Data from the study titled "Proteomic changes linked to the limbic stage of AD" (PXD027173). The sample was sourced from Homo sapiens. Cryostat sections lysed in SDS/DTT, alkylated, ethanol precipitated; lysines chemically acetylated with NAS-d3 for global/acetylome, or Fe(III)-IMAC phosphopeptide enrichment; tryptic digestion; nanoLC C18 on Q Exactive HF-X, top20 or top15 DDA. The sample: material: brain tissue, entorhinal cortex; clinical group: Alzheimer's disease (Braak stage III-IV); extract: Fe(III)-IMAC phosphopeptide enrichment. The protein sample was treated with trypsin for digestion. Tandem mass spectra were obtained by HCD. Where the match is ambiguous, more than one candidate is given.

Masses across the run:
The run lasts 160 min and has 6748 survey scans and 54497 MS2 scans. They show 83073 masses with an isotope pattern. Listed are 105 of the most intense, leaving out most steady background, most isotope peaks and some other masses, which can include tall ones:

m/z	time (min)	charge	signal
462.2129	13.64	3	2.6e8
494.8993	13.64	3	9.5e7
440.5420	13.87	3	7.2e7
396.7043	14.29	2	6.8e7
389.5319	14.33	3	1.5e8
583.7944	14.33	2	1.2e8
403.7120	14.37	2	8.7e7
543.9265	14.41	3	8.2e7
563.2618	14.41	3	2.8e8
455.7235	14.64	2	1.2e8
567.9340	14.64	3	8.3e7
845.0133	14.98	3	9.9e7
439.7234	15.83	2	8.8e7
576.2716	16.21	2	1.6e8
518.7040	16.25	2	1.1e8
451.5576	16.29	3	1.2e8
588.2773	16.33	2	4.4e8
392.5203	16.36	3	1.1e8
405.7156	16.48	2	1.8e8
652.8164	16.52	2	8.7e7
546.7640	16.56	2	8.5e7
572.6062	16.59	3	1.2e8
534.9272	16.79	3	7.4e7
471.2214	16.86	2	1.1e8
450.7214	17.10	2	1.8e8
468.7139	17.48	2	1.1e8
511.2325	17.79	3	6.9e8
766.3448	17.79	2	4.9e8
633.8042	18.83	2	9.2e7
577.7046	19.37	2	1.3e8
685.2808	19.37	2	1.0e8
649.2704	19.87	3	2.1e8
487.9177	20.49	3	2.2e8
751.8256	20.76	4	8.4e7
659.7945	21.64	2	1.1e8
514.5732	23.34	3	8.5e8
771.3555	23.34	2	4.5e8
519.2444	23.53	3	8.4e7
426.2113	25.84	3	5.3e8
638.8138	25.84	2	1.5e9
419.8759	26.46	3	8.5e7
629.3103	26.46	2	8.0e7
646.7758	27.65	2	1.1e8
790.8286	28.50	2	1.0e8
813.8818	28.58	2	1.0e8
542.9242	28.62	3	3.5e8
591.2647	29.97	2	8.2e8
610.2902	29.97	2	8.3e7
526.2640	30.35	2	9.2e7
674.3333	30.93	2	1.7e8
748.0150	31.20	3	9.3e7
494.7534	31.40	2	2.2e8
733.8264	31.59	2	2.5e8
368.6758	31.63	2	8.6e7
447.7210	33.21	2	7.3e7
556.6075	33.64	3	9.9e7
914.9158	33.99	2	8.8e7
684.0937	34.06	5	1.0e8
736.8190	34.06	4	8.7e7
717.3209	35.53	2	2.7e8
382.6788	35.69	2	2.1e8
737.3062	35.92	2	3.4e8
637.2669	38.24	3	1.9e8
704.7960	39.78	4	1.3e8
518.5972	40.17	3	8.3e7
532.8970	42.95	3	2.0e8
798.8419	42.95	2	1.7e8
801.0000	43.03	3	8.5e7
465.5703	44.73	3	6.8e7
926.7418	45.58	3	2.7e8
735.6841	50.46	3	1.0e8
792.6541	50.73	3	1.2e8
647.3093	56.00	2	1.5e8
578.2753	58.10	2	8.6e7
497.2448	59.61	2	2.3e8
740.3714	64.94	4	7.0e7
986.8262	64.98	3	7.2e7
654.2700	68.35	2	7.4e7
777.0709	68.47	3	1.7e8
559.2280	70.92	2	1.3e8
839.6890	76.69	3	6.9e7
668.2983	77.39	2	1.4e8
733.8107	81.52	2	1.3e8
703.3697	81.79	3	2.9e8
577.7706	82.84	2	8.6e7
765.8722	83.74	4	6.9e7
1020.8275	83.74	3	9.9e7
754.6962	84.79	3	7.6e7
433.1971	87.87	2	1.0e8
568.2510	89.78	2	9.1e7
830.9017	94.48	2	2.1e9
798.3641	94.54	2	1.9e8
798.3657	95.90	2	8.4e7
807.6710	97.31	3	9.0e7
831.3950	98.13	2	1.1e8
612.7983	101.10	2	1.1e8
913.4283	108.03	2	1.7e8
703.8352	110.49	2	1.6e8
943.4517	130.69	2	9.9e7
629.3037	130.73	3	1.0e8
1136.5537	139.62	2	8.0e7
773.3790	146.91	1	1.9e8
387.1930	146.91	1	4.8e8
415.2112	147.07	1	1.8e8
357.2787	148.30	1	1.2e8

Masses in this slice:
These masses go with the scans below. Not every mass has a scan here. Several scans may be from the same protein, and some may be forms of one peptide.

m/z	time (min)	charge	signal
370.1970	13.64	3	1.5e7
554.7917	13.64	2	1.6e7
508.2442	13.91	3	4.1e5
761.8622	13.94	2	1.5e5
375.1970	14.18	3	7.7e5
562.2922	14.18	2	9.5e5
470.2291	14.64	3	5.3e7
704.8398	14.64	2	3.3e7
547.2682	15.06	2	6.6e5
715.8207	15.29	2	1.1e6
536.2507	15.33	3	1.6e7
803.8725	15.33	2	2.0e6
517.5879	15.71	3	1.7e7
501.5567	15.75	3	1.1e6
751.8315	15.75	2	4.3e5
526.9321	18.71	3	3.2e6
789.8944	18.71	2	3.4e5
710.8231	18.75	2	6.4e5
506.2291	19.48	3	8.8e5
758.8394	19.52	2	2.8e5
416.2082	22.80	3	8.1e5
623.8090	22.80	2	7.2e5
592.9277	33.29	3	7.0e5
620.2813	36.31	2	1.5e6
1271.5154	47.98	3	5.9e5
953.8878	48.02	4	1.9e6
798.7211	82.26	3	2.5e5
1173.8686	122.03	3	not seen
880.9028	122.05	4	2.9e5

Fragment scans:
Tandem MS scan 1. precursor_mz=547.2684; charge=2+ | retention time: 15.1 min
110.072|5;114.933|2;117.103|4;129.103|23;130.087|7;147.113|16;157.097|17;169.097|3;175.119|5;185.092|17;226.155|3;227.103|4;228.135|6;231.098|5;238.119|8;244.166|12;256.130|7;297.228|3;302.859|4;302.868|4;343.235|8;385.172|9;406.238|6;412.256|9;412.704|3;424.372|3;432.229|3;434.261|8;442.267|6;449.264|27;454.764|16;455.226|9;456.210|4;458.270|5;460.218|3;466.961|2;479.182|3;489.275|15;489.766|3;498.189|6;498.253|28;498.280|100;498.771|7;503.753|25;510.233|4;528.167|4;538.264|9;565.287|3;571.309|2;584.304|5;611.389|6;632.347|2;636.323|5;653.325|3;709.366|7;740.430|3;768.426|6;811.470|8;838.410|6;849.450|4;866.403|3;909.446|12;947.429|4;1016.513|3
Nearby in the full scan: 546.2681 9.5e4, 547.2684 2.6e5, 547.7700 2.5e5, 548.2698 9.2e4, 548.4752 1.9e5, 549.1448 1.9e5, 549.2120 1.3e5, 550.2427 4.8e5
ID: SPAEAKS[Phospho]PVK - firm, 99%
Protein: Neurofilament heavy polypeptide (NEFH, P12036)
Fragment ions: y1 (147.113); y3 (343.235); y4 (510.233); y6 (709.366); y7 (838.410); y8 (909.446); y8++ (455.226); y9++ (503.753); b2 (185.092); b3 (256.130); b4 (385.172); b5 (456.210); b6 (584.304); b9 (947.429); y1-H2O (129.103); y1-NH3 (130.087); y4-H3PO4 (412.256); y6-H3PO4 (611.389); y7-H3PO4 (740.430); y8-H3PO4 (811.470); y8-H3PO4++ (406.238); y9-H3PO4++ (454.764); b3-H2O (238.119); b7-H3PO4 (653.325); b9-H3PO4 (849.450); a2 (157.097); a3 (228.135); precursor-H3PO4++ (498.280); precursor-H2O++ (538.264); int PA (169.097)

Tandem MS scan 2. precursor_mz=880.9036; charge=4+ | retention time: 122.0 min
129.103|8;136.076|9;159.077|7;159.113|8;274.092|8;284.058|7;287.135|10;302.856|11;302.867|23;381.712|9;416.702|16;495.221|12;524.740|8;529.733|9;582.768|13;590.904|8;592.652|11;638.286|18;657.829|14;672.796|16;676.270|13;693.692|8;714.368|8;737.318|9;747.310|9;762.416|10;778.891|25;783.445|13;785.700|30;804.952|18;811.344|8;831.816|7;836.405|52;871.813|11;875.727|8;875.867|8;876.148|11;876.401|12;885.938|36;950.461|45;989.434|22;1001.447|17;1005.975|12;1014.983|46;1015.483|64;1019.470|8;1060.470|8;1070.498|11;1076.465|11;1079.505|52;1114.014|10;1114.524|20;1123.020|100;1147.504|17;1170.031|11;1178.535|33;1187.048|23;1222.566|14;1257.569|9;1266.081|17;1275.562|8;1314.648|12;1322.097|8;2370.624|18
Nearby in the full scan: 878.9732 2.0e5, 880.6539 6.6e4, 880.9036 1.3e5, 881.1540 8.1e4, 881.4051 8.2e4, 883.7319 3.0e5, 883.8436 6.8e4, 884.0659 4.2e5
ID: APKS[Phospho]PDALESAQSEEEVDELSLIDHNEIMSR via the M+1 peak - firm, 99%
Protein: Rap guanine nucleotide exchange factor 1 (RAPGEF1, Q13905)
Fragment ions: y8 (1001.447); y9 (1114.524); y11 (1314.648); y11++ (657.829); y12++ (714.368); y13++ (778.891); y14++ (836.405); y15++ (885.938); y16++ (950.461); y17++ (1014.983); y18++ (1079.505); y19++ (1123.020); y20++ (1187.048); y21++ (1222.566); y22++ (1266.081); y27+++ (1019.470); b6 (676.270); b7 (747.310); b9 (989.434); b9++ (495.221); b10 (1076.465); b11 (1147.504); b12 (1275.562); b12++ (638.286); y17-H2O++ (1005.975); y18-H2O++ (1070.498); y19-H2O++ (1114.014); y20-NH3++ (1178.535); y23-NH3++ (1322.097); b8-H3PO4 (762.416); b8-H3PO4++ (381.712); b10-H2O++ (529.733); b13-H2O++ (672.796); b14-H2O++ (737.318); precursor-H2O++++ (876.148); precursor-NH3++++ (876.401); int SA (159.077); int SAQ (287.135); y17++ M+1 (1015.483)

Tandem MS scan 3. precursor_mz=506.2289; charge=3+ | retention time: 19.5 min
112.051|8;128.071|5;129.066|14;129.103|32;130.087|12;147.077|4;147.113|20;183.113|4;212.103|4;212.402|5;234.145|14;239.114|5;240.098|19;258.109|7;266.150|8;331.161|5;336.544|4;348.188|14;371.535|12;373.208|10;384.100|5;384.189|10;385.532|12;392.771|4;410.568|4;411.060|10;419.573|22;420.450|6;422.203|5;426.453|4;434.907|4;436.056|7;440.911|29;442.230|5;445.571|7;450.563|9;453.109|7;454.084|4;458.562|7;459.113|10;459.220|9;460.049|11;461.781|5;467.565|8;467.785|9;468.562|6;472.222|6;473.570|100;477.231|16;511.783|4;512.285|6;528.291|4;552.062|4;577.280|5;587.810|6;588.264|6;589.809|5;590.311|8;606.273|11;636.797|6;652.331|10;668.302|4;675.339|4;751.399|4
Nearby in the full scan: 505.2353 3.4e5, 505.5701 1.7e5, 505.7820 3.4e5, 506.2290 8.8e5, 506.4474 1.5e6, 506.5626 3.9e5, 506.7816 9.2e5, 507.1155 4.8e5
ID: S[Phospho]PVKEEVKS[Phospho]PEK - firm, 99%
Protein: Neurofilament heavy polypeptide (NEFH, P12036)
Fragment ions: y1 (147.113); y3 (373.208); y5 (668.302); y6++ (384.189); y9++ (577.280); y11++ (675.339); y11+++ (450.563); y1-H2O (129.103); y1-NH3 (130.087); y4-H3PO4 (442.230); y9-H3PO4++ (528.291); b3-H3PO4 (266.150); b6-H3PO4 (652.331); b7-H3PO4 (751.399); b11-H3PO4++ (636.797); precursor-H3PO4+++ (473.570)

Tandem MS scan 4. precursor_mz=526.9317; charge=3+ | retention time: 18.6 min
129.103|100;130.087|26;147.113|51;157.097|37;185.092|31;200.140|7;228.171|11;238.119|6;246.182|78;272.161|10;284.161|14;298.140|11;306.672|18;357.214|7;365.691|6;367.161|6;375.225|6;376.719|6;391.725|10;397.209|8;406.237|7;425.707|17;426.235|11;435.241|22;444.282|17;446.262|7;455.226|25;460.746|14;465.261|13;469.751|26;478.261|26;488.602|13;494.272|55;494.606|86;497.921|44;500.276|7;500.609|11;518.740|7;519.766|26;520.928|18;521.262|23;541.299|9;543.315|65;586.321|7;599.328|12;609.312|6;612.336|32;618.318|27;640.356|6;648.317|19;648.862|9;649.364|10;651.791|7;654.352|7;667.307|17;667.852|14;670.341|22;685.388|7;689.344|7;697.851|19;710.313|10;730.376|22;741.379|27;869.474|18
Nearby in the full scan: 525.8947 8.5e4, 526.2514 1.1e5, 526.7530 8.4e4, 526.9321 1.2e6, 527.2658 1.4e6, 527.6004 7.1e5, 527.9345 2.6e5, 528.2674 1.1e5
ID: SPVKEEAKS[Phospho]PAEVK - firm, 99%
Protein: Neurofilament heavy polypeptide (NEFH, P12036)
Fragment ions: y1 (147.113); y2 (246.182); y3 (375.225); y4 (446.262); y5 (543.315); y5++ (272.161); y6 (710.313); y8++ (455.226); y11++ (648.317); y12++ (697.851); y13+++ (497.921); b2 (185.092); b3 (284.161); b5 (541.299); b6 (670.341); b7 (741.379); b8 (869.474); b8++ (435.241); b9++ (518.740); b12++ (667.307); y1-H2O (129.103); y1-NH3 (130.087); y2-H2O (228.171); y3-H2O (357.214); y6-H3PO4 (612.336); y6-H3PO4++ (306.672); y8-H3PO4++ (406.237); y11-H3PO4++ (599.328); y12-H3PO4++ (648.862); y12-NH3++ (689.344); b8-H2O++ (426.235); b9-H3PO4++ (469.751); b12-H3PO4++ (618.318); b13-H3PO4++ (667.852); a2 (157.097); precursor-H3PO4+++ (494.272); precursor-H2O+++ (520.928); precursor-NH3+++ (521.262); int AK (200.140); int PAE (298.140); int PAEV (397.209); precursor-H3PO4+++ M+1 (494.606); y12-H3PO4++ M+1 (649.364)

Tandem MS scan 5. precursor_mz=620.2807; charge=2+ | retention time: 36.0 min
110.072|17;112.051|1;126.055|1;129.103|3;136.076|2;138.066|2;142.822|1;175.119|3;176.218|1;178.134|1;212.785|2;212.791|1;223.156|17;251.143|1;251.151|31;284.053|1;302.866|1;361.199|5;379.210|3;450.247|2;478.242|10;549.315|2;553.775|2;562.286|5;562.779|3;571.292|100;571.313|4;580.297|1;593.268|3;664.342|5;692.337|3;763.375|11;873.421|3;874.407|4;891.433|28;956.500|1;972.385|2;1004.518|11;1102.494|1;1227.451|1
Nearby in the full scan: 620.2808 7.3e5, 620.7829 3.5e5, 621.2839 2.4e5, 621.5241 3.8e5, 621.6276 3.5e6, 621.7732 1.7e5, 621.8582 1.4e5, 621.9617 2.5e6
ID: HLQAVDYAS[Phospho]R - firm, 99%
Protein: Synaptic vesicle glycoprotein 2A (SV2A, Q7L0J3)
Fragment ions: y1 (175.119); y9 (1102.494); b2 (251.151); b3 (379.210); b4 (450.247); b5 (549.315); b6 (664.342); y4-H3PO4 (478.242); y5-H3PO4 (593.268); y6-H3PO4 (692.337); y7-H3PO4 (763.375); y8-H3PO4 (891.433); y8-NH3 (972.385); y9-H3PO4 (1004.518); b3-H2O (361.199); a2 (223.156); precursor-H3PO4++ (571.292); H immonium (110.072); Y immonium (136.076)

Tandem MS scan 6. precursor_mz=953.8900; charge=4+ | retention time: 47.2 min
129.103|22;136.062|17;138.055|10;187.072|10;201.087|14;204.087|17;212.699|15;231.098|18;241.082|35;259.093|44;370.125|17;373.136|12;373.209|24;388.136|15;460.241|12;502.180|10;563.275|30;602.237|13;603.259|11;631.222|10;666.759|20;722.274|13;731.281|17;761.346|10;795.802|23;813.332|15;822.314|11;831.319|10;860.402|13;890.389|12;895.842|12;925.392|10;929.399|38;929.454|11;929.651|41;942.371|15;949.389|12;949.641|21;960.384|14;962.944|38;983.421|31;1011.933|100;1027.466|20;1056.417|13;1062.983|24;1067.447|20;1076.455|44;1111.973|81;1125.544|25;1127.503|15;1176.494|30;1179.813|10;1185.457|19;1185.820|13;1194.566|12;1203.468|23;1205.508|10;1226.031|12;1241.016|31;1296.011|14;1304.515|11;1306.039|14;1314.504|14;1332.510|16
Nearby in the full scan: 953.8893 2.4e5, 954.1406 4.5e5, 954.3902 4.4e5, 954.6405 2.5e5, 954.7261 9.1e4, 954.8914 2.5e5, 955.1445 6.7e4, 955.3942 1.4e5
ID: EEEGKEEEGGEEEEAEGGEEETKS[Phospho]PPAEEAASPEK - good, 95%
Protein: Neurofilament heavy polypeptide (NEFH, P12036)
Fragment ions: y3 (373.209); y4 (460.241); y8 (860.402); y11 (1125.544); y11++ (563.275); y14++ (761.346); y16++ (890.389); y18++ (983.421); y19++ (1011.933); y20++ (1076.455); y21++ (1111.973); y22++ (1176.494); y23++ (1241.016); b2 (259.093); b3 (388.136); b8 (960.384); b11 (1203.468); b11++ (602.237); b12 (1332.510); b12++ (666.759); b13++ (731.281); b14++ (795.802); b15++ (831.319); b16++ (895.842); y1-H2O (129.103); y12-H3PO4 (1194.566); y19-H3PO4++ (962.944); y20-H3PO4++ (1027.466); y20-H2O++ (1067.447); y21-H3PO4++ (1062.983); y22-H3PO4++ (1127.503); b2-H2O (241.082); b3-H2O (370.125); b7-H2O (813.332); b8-H2O (942.371); b10-H2O (1056.417); b11-H2O (1185.457); b12-H2O (1314.504); b13-H2O++ (722.274); b15-H2O++ (822.314); a2 (231.098); a12 (1304.515); precursor-H3PO4++++ (929.399); precursor-H2O++++ (949.389); int EG (187.072); int EA (201.087); int EEGG (373.136); precursor-H3PO4++++ M+1 (929.651); precursor-H2O++++ M+1 (949.641)

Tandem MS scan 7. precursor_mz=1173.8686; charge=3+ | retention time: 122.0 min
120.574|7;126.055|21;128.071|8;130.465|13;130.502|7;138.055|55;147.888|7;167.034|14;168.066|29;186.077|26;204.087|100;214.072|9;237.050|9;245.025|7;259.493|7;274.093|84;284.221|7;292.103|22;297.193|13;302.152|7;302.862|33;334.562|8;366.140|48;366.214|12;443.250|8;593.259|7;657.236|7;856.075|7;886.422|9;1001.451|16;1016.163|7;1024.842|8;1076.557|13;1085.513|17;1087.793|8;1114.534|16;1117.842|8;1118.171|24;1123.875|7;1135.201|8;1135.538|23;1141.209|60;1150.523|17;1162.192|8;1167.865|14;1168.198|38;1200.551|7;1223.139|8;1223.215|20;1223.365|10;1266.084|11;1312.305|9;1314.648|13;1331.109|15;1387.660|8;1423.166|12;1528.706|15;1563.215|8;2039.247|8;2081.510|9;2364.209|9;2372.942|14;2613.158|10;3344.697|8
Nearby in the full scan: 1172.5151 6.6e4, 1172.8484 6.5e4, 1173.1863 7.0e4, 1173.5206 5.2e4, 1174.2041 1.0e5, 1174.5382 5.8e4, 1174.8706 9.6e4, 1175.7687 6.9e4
ID: APKS[Phospho]PDALESAQSEEEVDELSLIDHNEIMSR - tentative, 60%
Protein: Rap guanine nucleotide exchange factor 1 (RAPGEF1, Q13905), if the peptide is right
Fragment ions: y7 (886.422); y8 (1001.451); y9 (1114.534); y11 (1314.648); y22++ (1266.084); y27++ (1528.706); y29+++ (1117.842); b3 (297.193); y28-H3PO4++ (1563.215); b4-H3PO4 (366.214); precursor-H3PO4+++ (1141.209); precursor-H2O+++ (1167.865); precursor-NH3+++ (1168.198); int ELSL (443.250); y29+++ M+1 (1118.171)

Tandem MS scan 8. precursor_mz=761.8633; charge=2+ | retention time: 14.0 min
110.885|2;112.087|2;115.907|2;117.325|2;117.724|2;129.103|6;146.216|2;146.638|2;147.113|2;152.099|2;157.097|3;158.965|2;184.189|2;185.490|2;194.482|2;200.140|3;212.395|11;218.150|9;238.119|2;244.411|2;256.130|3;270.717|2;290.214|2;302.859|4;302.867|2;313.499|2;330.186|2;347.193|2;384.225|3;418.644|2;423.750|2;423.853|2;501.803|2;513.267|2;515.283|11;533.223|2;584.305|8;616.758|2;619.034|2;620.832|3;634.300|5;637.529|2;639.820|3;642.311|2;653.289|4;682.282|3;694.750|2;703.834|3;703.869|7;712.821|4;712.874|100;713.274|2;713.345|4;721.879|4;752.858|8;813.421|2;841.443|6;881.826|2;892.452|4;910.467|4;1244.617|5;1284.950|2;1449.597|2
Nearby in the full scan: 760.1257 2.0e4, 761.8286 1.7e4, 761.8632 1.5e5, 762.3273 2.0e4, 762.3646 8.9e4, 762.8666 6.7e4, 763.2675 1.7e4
ID: SPAKEEAKS[Phospho]PAEAK - firm, 99%
Protein: Neurofilament heavy polypeptide (NEFH, P12036)
Fragment ions: y1 (147.113); y2 (218.150); y3 (347.193); y5 (515.283); y6 (682.282); y11++ (634.300); b3 (256.130); b4 (384.225); b5 (513.267); b6 (642.311); b7 (713.345); b8 (841.443); b12++ (653.289); y1-H2O (129.103); y2-H2O (200.140); y6-H3PO4 (584.305); y12-H3PO4++ (620.832); b3-H2O (238.119); b9-H3PO4 (910.467); b13-H3PO4++ (639.820); a2 (157.097); precursor-H3PO4++ (712.874); precursor-H2O++ (752.858)

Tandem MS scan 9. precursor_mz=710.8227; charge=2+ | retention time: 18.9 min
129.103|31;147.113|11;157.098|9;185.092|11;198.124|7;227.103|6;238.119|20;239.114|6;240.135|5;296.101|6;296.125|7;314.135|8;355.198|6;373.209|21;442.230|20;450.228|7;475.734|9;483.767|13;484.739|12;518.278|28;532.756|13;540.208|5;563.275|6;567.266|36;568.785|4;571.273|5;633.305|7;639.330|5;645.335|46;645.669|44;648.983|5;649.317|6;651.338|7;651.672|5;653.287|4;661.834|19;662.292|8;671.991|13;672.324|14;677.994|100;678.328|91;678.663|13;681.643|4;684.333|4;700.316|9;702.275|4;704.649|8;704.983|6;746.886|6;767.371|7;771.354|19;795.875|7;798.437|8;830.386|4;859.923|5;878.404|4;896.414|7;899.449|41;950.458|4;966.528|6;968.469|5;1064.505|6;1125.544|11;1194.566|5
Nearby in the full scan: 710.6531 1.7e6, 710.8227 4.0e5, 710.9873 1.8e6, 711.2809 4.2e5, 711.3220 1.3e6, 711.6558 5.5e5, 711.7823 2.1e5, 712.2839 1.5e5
Relative to scan 6, the neutral mass is about 2391.90 Da lighter. Recurring here: scan 6's y3, y11 and y11++.
ID: KS[Phospho]PPAEEAASPEK - fair, 70%
Protein: Neurofilament heavy polypeptide (NEFH, P12036), if the peptide is right
Fragment ions: y1 (147.113); y3 (373.209); y11 (1125.544); y11++ (563.275); b2 (296.101); y1-H2O (129.103); y3-H2O (355.198); y4-H2O (442.230); y12-H3PO4 (1194.566); b2-H3PO4 (198.124); b10-H3PO4 (950.458); b10-H3PO4++ (475.734); precursor-H3PO4++ (661.834)

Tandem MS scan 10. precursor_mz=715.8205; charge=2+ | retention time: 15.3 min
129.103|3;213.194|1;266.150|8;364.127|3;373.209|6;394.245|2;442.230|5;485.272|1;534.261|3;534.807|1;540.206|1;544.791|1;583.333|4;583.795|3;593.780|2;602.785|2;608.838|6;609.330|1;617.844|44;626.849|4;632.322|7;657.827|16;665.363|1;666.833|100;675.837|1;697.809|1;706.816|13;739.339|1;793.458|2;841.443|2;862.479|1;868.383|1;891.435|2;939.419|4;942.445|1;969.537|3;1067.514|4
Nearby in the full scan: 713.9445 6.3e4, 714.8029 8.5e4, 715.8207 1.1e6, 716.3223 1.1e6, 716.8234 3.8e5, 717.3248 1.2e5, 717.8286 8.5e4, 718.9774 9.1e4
ID: S[Phospho]PVKAEAKS[Phospho]PEK - firm, 99%
Protein: Neurofilament heavy polypeptide (NEFH, P12036)
Fragment ions: y3 (373.209); y4 (540.206); y6 (739.339); y7 (868.383); y8 (939.419); y9 (1067.514); y9++ (534.261); y10++ (583.795); y11++ (632.322); b3 (364.127); b8 (891.435); y1-H2O (129.103); y4-H3PO4 (442.230); y8-H3PO4 (841.443); y9-H3PO4 (969.537); y9-H3PO4++ (485.272); y10-H3PO4++ (534.807); y11-H3PO4++ (583.333); b3-H3PO4 (266.150); b4-H3PO4 (394.245); b7-H3PO4 (665.363); b8-H3PO4 (793.458); b11-H3PO4++ (593.780); precursor-H3PO4++ (666.833); precursor-H2O++ (706.816)

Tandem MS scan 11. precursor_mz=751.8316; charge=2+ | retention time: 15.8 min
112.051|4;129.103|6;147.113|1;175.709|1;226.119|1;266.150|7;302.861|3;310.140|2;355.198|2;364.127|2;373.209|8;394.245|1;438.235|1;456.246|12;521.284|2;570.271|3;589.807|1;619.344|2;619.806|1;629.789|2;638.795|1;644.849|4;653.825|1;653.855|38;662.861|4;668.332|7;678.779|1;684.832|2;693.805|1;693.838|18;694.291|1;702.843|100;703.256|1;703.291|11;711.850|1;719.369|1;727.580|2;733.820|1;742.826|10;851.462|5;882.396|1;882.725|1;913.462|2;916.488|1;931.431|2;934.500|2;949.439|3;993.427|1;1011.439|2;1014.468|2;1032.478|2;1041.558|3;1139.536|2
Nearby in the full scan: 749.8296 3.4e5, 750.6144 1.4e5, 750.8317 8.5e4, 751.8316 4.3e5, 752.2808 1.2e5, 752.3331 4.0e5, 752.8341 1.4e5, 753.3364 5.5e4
ID: S[Phospho]PVKEEAKT[Phospho]PEK - firm, 99%
Protein: Neurofilament heavy polypeptide (NEFH, P12036)
Fragment ions: y1 (147.113); y3 (373.209); y7 (882.396); y8 (1011.439); y9 (1139.536); y9++ (570.271); y10++ (619.806); y11++ (668.332); b3 (364.127); b8 (949.439); b11++ (678.779); y1-H2O (129.103); y3-H2O (355.198); y4-H3PO4 (456.246); y8-H3PO4 (913.462); y8-H2O (993.427); y9-H3PO4 (1041.558); y9-H3PO4++ (521.284); y11-H3PO4++ (619.344); b3-H3PO4 (266.150); b4-H3PO4 (394.245); b8-H3PO4 (851.462); b8-H2O (931.431); b9-H3PO4 (1032.478); b11-H3PO4++ (629.789); precursor-H3PO4++ (702.843); precursor-H2O++ (742.826)

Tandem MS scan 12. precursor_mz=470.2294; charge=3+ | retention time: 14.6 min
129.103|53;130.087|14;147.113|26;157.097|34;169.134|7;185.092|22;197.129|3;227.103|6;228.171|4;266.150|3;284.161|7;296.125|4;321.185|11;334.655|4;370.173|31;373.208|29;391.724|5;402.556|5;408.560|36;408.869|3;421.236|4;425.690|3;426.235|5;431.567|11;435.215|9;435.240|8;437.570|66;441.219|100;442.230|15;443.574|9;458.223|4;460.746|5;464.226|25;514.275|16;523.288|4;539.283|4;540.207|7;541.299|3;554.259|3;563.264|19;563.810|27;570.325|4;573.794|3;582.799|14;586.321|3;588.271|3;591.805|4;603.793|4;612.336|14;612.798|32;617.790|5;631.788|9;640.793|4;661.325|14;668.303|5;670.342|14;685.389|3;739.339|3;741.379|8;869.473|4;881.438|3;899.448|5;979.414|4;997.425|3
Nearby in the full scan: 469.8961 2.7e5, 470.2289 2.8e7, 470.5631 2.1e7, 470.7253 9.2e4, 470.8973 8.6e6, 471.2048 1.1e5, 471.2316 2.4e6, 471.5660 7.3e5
ID: SPVKEEAKS[Phospho]PEK - firm, 99%
Protein: Neurofilament heavy polypeptide (NEFH, P12036)
Fragment ions: y1 (147.113); y3 (373.208); y4 (540.207); y5 (668.303); y5++ (334.655); y6 (739.339); y6++ (370.173); y8 (997.425); y9++ (563.264); y10++ (612.798); y10+++ (408.869); y11++ (661.325); y11+++ (441.219); b2 (185.092); b3 (284.161); b5 (541.299); b6 (670.342); b7 (741.379); b8 (869.473); b8++ (435.240); b11++ (631.788); y1-H2O (129.103); y1-NH3 (130.087); y4-H3PO4 (442.230); y5-H3PO4 (570.325); y6-H3PO4++ (321.185); y7-H2O++ (425.690); y8-H3PO4 (899.448); y8-H2O (979.414); y9-H3PO4++ (514.275); y9-H2O++ (554.259); y10-H3PO4++ (563.810); y10-H2O++ (603.793); y11-H3PO4++ (612.336); b3-H2O (266.150); b5-H2O (523.288); b8-H2O++ (426.235); b11-H3PO4++ (582.799); a2 (157.097); precursor-H3PO4+++ (437.570); precursor-H2O+++ (464.226); int PV-CO (169.134); int PV (197.129); int PE (227.103); int VK (228.171); int KEEA (458.223)

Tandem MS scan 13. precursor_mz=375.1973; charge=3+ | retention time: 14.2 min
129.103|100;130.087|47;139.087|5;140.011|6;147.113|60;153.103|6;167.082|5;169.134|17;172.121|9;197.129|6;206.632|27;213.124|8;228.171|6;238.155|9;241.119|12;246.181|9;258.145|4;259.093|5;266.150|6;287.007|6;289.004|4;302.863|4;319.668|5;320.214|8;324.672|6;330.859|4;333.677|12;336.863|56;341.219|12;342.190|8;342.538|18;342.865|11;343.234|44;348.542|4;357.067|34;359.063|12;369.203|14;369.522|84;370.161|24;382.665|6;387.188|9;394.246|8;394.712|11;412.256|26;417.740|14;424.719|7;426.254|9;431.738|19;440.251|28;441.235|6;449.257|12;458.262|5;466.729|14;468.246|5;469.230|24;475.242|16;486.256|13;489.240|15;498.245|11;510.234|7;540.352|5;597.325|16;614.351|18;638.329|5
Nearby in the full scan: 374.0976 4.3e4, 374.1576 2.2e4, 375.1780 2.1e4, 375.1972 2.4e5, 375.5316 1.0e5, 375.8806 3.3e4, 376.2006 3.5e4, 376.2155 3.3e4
ID: KEEVKS[Phospho]PVK - firm, 99%
Protein: Neurofilament heavy polypeptide (NEFH, P12036)
Fragment ions: y1 (147.113); y2 (246.181); y3 (343.234); y3++ (172.121); y4 (510.234); y5 (638.329); y5++ (319.668); y6++ (369.203); y8++ (498.245); b2 (258.145); b3 (387.188); b4 (486.256); b5 (614.351); b8++ (489.240); y1-H2O (129.103); y1-NH3 (130.087); y2-H2O (228.171); y4-H3PO4 (412.256); y4-H3PO4++ (206.632); y5-H3PO4 (540.352); y6-H3PO4++ (320.214); y7-H2O++ (424.719); y8-H3PO4++ (449.257); b2-NH3 (241.119); b3-NH3 (370.161); b4-H2O (468.246); b4-NH3 (469.230); b5-NH3 (597.325); b6-H3PO4++ (342.190); b6-NH3++ (382.665); b8-H3PO4++ (440.251); a4 (458.262); precursor-H3PO4+++ (342.538); precursor-NH3+++ (369.522); int PV-CO (169.134); int PV (197.129); int EE (259.093)

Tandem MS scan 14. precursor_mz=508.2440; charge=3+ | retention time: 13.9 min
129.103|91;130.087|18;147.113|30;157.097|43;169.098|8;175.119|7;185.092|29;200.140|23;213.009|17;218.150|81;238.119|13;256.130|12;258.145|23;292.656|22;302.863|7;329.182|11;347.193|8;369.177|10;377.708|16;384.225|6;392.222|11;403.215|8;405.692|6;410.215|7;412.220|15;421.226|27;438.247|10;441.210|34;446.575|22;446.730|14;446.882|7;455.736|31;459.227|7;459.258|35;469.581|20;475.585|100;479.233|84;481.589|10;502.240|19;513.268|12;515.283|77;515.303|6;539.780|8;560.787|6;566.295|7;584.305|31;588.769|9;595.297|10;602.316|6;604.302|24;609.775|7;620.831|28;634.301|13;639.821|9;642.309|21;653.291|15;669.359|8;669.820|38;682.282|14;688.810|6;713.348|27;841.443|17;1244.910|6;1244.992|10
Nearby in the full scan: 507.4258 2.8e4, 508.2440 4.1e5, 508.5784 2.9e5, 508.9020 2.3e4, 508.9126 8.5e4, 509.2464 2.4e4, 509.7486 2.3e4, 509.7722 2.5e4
The same neutral mass as scan 8, in a different charge state and at about the same time. Shared peaks include scan 8's b8, b12++, y1, y2, y3, y5, y6 and y11++.
ID: SPAKEEAKS[Phospho]PAEAK - firm, 99%
Protein: Neurofilament heavy polypeptide (NEFH, P12036)
Fragment ions: y1 (147.113); y2 (218.150); y3 (347.193); y5 (515.283); y5++ (258.145); y6 (682.282); y7++ (405.692); y8++ (441.210); y11++ (634.301); y12++ (669.820); y12+++ (446.882); y13+++ (479.233); b2 (185.092); b3 (256.130); b4 (384.225); b5 (513.268); b6 (642.309); b7 (713.348); b8 (841.443); b8++ (421.226); b11++ (588.769); b12++ (653.291); b13++ (688.810); y1-H2O (129.103); y1-NH3 (130.087); y2-H2O (200.140); y3-H2O (329.182); y6-H3PO4 (584.305); y6-H3PO4++ (292.656); y8-H3PO4++ (392.222); y12-H3PO4++ (620.831); y13-H3PO4++ (669.359); b3-H2O (238.119); b8-H2O++ (412.220); b9-H3PO4++ (455.736); b11-H3PO4++ (539.780); b12-H3PO4++ (604.302); b13-H3PO4++ (639.821); a2 (157.097); precursor-H3PO4+++ (475.585); precursor-H2O+++ (502.240); int PA (169.098); int PAEA (369.177)

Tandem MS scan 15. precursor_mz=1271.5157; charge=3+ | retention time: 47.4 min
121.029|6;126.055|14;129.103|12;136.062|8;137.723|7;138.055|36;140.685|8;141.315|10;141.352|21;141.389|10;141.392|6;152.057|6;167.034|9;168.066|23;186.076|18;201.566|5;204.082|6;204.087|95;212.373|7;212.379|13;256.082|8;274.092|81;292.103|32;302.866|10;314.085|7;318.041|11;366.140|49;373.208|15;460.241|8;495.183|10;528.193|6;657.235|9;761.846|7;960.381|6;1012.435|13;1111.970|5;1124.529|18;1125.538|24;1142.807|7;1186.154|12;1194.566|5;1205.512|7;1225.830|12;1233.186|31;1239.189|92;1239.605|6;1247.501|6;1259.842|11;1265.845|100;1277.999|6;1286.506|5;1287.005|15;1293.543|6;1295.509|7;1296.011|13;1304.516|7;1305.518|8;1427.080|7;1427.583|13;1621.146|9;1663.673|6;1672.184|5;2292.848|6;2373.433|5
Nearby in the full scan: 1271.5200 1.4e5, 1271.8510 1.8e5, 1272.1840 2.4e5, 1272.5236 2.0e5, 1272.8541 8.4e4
The same neutral mass as scan 6, in a different charge state and at about the same time. Shared peaks include that scan's b8, y3, y4, y11 and y21++.
ID: EEEGKEEEGGEEEEAEGGEEETKS[Phospho]PPAEEAASPEK - tentative, 55%
Protein: Neurofilament heavy polypeptide (NEFH, P12036), if the peptide is right
Fragment ions: y3 (373.208); y4 (460.241); y11 (1125.538); y21++ (1111.970); y27++ (1427.080); b8 (960.381); y1-H2O (129.103); y12-H3PO4 (1194.566); b24-H3PO4++ (1295.509); precursor-NH3+++ (1265.845); b24-H3PO4++ M+1 (1296.011); y27++ M+1 (1427.583)

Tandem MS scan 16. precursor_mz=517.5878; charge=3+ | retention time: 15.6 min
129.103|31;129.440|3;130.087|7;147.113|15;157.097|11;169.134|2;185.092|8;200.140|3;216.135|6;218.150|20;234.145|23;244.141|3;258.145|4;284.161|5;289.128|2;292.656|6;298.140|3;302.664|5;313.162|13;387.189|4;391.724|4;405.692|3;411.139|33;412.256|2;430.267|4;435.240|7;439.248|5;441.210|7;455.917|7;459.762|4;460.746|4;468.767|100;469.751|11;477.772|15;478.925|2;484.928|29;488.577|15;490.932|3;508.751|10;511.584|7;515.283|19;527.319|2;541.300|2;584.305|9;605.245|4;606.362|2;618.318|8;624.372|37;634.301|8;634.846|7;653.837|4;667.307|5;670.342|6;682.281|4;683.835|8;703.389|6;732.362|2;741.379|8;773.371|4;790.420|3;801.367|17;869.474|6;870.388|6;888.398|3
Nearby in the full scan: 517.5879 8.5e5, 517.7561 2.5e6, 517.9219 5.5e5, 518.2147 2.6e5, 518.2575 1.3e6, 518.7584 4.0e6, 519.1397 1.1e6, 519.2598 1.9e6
ID: SPVKEEAKS[Phospho]PAEAK - firm, 99%
Protein: Neurofilament heavy polypeptide (NEFH, P12036)
Fragment ions: y1 (147.113); y2 (218.150); y5 (515.283); y5++ (258.145); y6 (682.281); y7++ (405.692); y8++ (441.210); y11++ (634.301); y12++ (683.835); y13++ (732.362); y13+++ (488.577); b2 (185.092); b3 (284.161); b4 (412.256); b5 (541.300); b6 (670.342); b7 (741.379); b8 (869.474); b8++ (435.240); b12++ (667.307); y1-H2O (129.103); y1-NH3 (130.087); y2-H2O (200.140); y6-H3PO4 (584.305); y6-H3PO4++ (292.656); y12-H3PO4++ (634.846); b9-H3PO4++ (469.751); b12-H3PO4++ (618.318); b13-H3PO4++ (653.837); a2 (157.097); precursor-H3PO4+++ (484.928); precursor-H2O+++ (511.584); int PAE (298.140); int KEE (387.189)

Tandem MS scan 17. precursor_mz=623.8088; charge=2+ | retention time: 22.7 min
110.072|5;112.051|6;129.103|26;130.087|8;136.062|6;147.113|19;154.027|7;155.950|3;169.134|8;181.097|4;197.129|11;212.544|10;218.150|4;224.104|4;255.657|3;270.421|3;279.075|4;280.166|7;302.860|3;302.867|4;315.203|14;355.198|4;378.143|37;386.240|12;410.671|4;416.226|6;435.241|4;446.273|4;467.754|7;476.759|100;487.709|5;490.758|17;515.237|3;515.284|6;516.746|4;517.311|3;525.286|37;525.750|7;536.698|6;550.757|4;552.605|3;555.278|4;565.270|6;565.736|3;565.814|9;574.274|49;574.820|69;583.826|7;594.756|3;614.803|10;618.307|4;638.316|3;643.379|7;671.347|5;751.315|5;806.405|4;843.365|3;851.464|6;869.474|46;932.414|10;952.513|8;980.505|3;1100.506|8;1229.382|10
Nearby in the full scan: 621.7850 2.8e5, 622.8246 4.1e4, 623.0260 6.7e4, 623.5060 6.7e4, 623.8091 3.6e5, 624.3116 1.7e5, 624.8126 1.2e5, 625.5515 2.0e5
ID: VPT[Phospho]PEKEAPAK - firm, 99%
Protein: Neurofilament heavy polypeptide (NEFH, P12036)
Fragment ions: y1 (147.113); y2 (218.150); y3 (315.203); y4 (386.240); y5 (515.284); y6 (643.379); y8 (869.474); y8++ (435.241); y9++ (525.750); y10++ (574.274); b2 (197.129); b3 (378.143); b8 (932.414); b9++ (515.237); b10 (1100.506); b10++ (550.757); y1-H2O (129.103); y1-NH3 (130.087); y8-H2O (851.464); y9-H3PO4 (952.513); y9-H3PO4++ (476.759); y9-H2O++ (516.746); y10-H3PO4++ (525.286); y10-H2O++ (565.270); b3-H3PO4 (280.166); b7-H2O (843.365); a2 (169.134); precursor-H3PO4++ (574.820); precursor-H2O++ (614.803); int PT[Phospho] (279.075); int PEK (355.198); int PEKEA (555.278)

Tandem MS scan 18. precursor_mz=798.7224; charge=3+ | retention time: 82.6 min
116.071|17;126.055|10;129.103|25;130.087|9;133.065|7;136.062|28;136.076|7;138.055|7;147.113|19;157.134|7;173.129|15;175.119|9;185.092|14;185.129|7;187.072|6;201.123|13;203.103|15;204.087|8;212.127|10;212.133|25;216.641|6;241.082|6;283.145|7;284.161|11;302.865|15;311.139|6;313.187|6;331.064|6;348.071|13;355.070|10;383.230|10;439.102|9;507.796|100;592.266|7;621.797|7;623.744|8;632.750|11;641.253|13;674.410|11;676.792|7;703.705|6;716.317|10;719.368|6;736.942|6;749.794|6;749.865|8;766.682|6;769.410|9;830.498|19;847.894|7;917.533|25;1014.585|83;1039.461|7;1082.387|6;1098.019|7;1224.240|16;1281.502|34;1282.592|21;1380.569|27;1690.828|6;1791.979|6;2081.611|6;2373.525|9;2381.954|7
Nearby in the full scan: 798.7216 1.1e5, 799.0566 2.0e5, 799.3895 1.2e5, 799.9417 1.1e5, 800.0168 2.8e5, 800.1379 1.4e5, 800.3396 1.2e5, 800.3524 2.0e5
ID: VTTVASHTS[Phospho]DSDVPSGVTEVVVK - speculative, 25%; or VTT[Phospho]VASHTSDSDVPSGVTEVVVK - speculative, 20%; or VTTVAS[Phospho]HTSDSDVPSGVTEVVVK - speculative, 20%; or VTTVASHTSDS[Phospho]DVPSGVTEVVVK - speculative, 10%
Too few site-determining ions to place the modification firmly.
Protein: Clusterin (CLU, P10909), if the peptide is right
Fragment ions for the first candidate: y1 (147.113); y3++ (173.129); y6 (674.410); y8 (830.498); y9 (917.533); y10 (1014.585); y10++ (507.796); b2 (201.123); b12 (1281.502); b12++ (641.253); b13 (1380.569); y1-H2O (129.103); y1-NH3 (130.087); b3-H2O (284.161); b4-H2O (383.230); b12-H3PO4++ (592.266); b13-H3PO4 (1282.592); int PS (185.092); int TT (203.103)

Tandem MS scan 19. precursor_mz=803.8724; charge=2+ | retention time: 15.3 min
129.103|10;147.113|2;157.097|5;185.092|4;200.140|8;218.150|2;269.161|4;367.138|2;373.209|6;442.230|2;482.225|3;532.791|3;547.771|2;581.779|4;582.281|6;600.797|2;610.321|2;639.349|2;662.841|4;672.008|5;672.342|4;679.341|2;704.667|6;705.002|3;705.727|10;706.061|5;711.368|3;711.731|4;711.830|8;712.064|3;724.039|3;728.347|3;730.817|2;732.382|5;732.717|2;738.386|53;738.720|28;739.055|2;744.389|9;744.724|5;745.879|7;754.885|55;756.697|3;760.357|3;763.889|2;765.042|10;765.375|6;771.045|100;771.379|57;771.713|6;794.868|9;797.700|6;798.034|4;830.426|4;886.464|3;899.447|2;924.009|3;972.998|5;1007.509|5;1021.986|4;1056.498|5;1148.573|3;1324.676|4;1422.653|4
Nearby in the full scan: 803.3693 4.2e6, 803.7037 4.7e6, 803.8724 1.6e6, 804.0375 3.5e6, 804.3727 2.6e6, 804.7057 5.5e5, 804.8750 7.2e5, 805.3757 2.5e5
ID: SPPEAKS[Phospho]PEKEEAK - firm, 99%
Protein: Neurofilament heavy polypeptide (NEFH, P12036)
Fragment ions: y1 (147.113); y2 (218.150); y7 (830.426); y12 (1422.653); y12++ (711.830); y13++ (760.357); b2 (185.092); b5 (482.225); b6 (610.321); b13++ (730.817); y1-H2O (129.103); y2-H2O (200.140); y8-H3PO4 (899.447); y12-H3PO4 (1324.676); y12-H3PO4++ (662.841); y13-H3PO4++ (711.368); b7-H3PO4 (679.341); a2 (157.097); precursor-H3PO4++ (754.885); precursor-H2O++ (794.868); int AKS[Phospho] (367.138)

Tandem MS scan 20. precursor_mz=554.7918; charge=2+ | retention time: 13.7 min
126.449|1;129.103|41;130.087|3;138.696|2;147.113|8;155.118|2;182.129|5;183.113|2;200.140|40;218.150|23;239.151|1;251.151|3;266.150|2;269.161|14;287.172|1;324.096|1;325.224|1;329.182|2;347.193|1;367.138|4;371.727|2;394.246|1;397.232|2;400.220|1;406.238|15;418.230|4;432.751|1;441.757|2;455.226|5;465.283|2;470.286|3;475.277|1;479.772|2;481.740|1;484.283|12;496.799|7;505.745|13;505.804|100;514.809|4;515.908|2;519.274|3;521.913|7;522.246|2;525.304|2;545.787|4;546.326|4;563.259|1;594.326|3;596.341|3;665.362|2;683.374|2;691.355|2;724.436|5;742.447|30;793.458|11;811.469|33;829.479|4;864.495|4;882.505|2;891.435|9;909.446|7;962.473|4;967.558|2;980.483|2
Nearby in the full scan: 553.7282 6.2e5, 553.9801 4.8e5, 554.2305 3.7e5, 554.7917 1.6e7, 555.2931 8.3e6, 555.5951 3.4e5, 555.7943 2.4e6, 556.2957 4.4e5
ID: AKS[Phospho]PVKAEAK - firm, 99%
Protein: Neurofilament heavy polypeptide (NEFH, P12036)
Fragment ions: y1 (147.113); y2 (218.150); y3 (347.193); y4 (418.230); y5 (546.326); y7 (742.447); y7++ (371.727); y8 (909.446); y8++ (455.226); y9++ (519.274); b2 (200.140); b3 (367.138); b5 (563.259); b6 (691.355); b8 (891.435); b9 (962.473); b9++ (481.740); y1-H2O (129.103); y1-NH3 (130.087); y3-H2O (329.182); y4-H2O (400.220); y7-H2O (724.436); y8-H3PO4 (811.469); y8-H3PO4++ (406.238); y9-H3PO4++ (470.286); b2-H2O (182.129); b2-NH3 (183.113); b3-H3PO4 (269.161); b5-H3PO4 (465.283); b8-H3PO4 (793.458); b8-H3PO4++ (397.232); b9-H3PO4 (864.495); b9-H3PO4++ (432.751); precursor-H3PO4++ (505.804); precursor-H2O++ (545.787); int PVK (325.224); int PVKAE (525.304); int PVKAEA (596.341)

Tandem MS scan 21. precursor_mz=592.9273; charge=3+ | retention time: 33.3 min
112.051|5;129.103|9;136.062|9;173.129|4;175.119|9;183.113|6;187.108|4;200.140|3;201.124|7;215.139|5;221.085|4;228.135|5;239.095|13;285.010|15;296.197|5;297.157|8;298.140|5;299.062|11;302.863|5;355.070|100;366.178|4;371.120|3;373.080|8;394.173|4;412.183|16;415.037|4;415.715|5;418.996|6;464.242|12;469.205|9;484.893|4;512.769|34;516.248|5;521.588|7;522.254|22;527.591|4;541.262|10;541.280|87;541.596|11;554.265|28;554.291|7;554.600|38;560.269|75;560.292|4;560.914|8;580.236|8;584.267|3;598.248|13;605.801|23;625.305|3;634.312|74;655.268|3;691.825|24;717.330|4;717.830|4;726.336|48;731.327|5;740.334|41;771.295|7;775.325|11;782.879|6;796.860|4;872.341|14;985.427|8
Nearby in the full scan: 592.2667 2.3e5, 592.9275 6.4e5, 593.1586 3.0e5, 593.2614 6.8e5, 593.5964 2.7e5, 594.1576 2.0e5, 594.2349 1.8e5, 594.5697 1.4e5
ID: GGLS[Phospho]DGEGPPGGRGEAQR - firm, 99%
Protein: Synaptic vesicle glycoprotein 2A (SV2A, Q7L0J3)
Fragment ions: y1 (175.119); y8++ (415.715); y9++ (464.242); y10++ (512.769); y11++ (541.280); y12++ (605.801); y13++ (634.312); y14++ (691.825); y15++ (775.325); b3 (228.135); y13-H2O++ (625.305); y15-H3PO4++ (726.336); y16-H3PO4++ (782.879); b4-H3PO4 (297.157); b5-H3PO4 (412.183); b6-H3PO4 (469.205); b7-H3PO4 (598.248); b8-H3PO4 (655.268); a3 (200.140); int PGGRGE (554.265)

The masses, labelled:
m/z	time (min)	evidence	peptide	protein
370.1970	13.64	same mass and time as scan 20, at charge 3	AKS[Phospho]PVKAEAK	NEFH
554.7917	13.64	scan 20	AKS[Phospho]PVKAEAK	NEFH
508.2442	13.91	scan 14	SPAKEEAKS[Phospho]PAEAK	NEFH
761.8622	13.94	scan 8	SPAKEEAKS[Phospho]PAEAK	NEFH
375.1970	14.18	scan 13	KEEVKS[Phospho]PVK	NEFH
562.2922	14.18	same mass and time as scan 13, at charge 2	KEEVKS[Phospho]PVK	NEFH
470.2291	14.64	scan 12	SPVKEEAKS[Phospho]PEK	NEFH
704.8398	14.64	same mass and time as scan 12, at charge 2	SPVKEEAKS[Phospho]PEK	NEFH
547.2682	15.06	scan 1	SPAEAKS[Phospho]PVK	NEFH
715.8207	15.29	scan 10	S[Phospho]PVKAEAKS[Phospho]PEK	NEFH
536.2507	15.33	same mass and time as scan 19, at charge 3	SPPEAKS[Phospho]PEKEEAK	NEFH
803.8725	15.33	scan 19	SPPEAKS[Phospho]PEKEEAK	NEFH
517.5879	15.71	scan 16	SPVKEEAKS[Phospho]PAEAK	NEFH
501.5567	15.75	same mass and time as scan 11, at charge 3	S[Phospho]PVKEEAKT[Phospho]PEK	NEFH
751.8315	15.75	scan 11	S[Phospho]PVKEEAKT[Phospho]PEK	NEFH
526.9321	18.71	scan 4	SPVKEEAKS[Phospho]PAEVK	NEFH
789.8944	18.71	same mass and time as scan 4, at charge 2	SPVKEEAKS[Phospho]PAEVK	NEFH
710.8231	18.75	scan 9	KS[Phospho]PPAEEAASPEK (uncertain)	NEFH, if the peptide is right
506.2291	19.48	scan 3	S[Phospho]PVKEEVKS[Phospho]PEK	NEFH
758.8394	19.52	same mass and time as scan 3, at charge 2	S[Phospho]PVKEEVKS[Phospho]PEK	NEFH
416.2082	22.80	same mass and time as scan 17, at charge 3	VPT[Phospho]PEKEAPAK	NEFH
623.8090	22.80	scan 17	VPT[Phospho]PEKEAPAK	NEFH
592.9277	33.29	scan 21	GGLS[Phospho]DGEGPPGGRGEAQR	SV2A
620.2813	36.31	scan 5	HLQAVDYAS[Phospho]R	SV2A
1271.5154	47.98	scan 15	EEEGKEEEGGEEEEAEGGEEETKS[Phospho]PPAEEAASPEK (uncertain)	NEFH, if the peptide is right
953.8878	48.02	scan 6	EEEGKEEEGGEEEEAEGGEEETKS[Phospho]PPAEEAASPEK	NEFH
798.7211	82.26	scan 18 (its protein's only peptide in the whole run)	VTTVASHTS[Phospho]DSDVPSGVTEVVVK (only a guess)	CLU, if the peptide is right (rests on one peptide)
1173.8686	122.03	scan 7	APKS[Phospho]PDALESAQSEEEVDELSLIDHNEIMSR (uncertain)	RAPGEF1, if the peptide is right
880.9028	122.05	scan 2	APKS[Phospho]PDALESAQSEEEVDELSLIDHNEIMSR via the M+1 peak	RAPGEF1

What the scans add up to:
- Scans 1, 3, 4, 6, 8, 10, 11, 12, 13, 14, 16, 17, 19 and 20: 13 peptides of Neurofilament heavy polypeptide (NEFH, P12036). These scans cover residues 480-514, 518-531, 560-573, 586-599, 614-633, 666-679, 696-707, 724-735, 787-798, 817-825 and 903-913 of its 1020 residues. Scans 9 and 15 may belong here too.
- Scans 5 and 21: 2 peptides of Synaptic vesicle glycoprotein 2A (SV2A, Q7L0J3). These scans cover residues 124-141 and 474-483 of its 742 residues.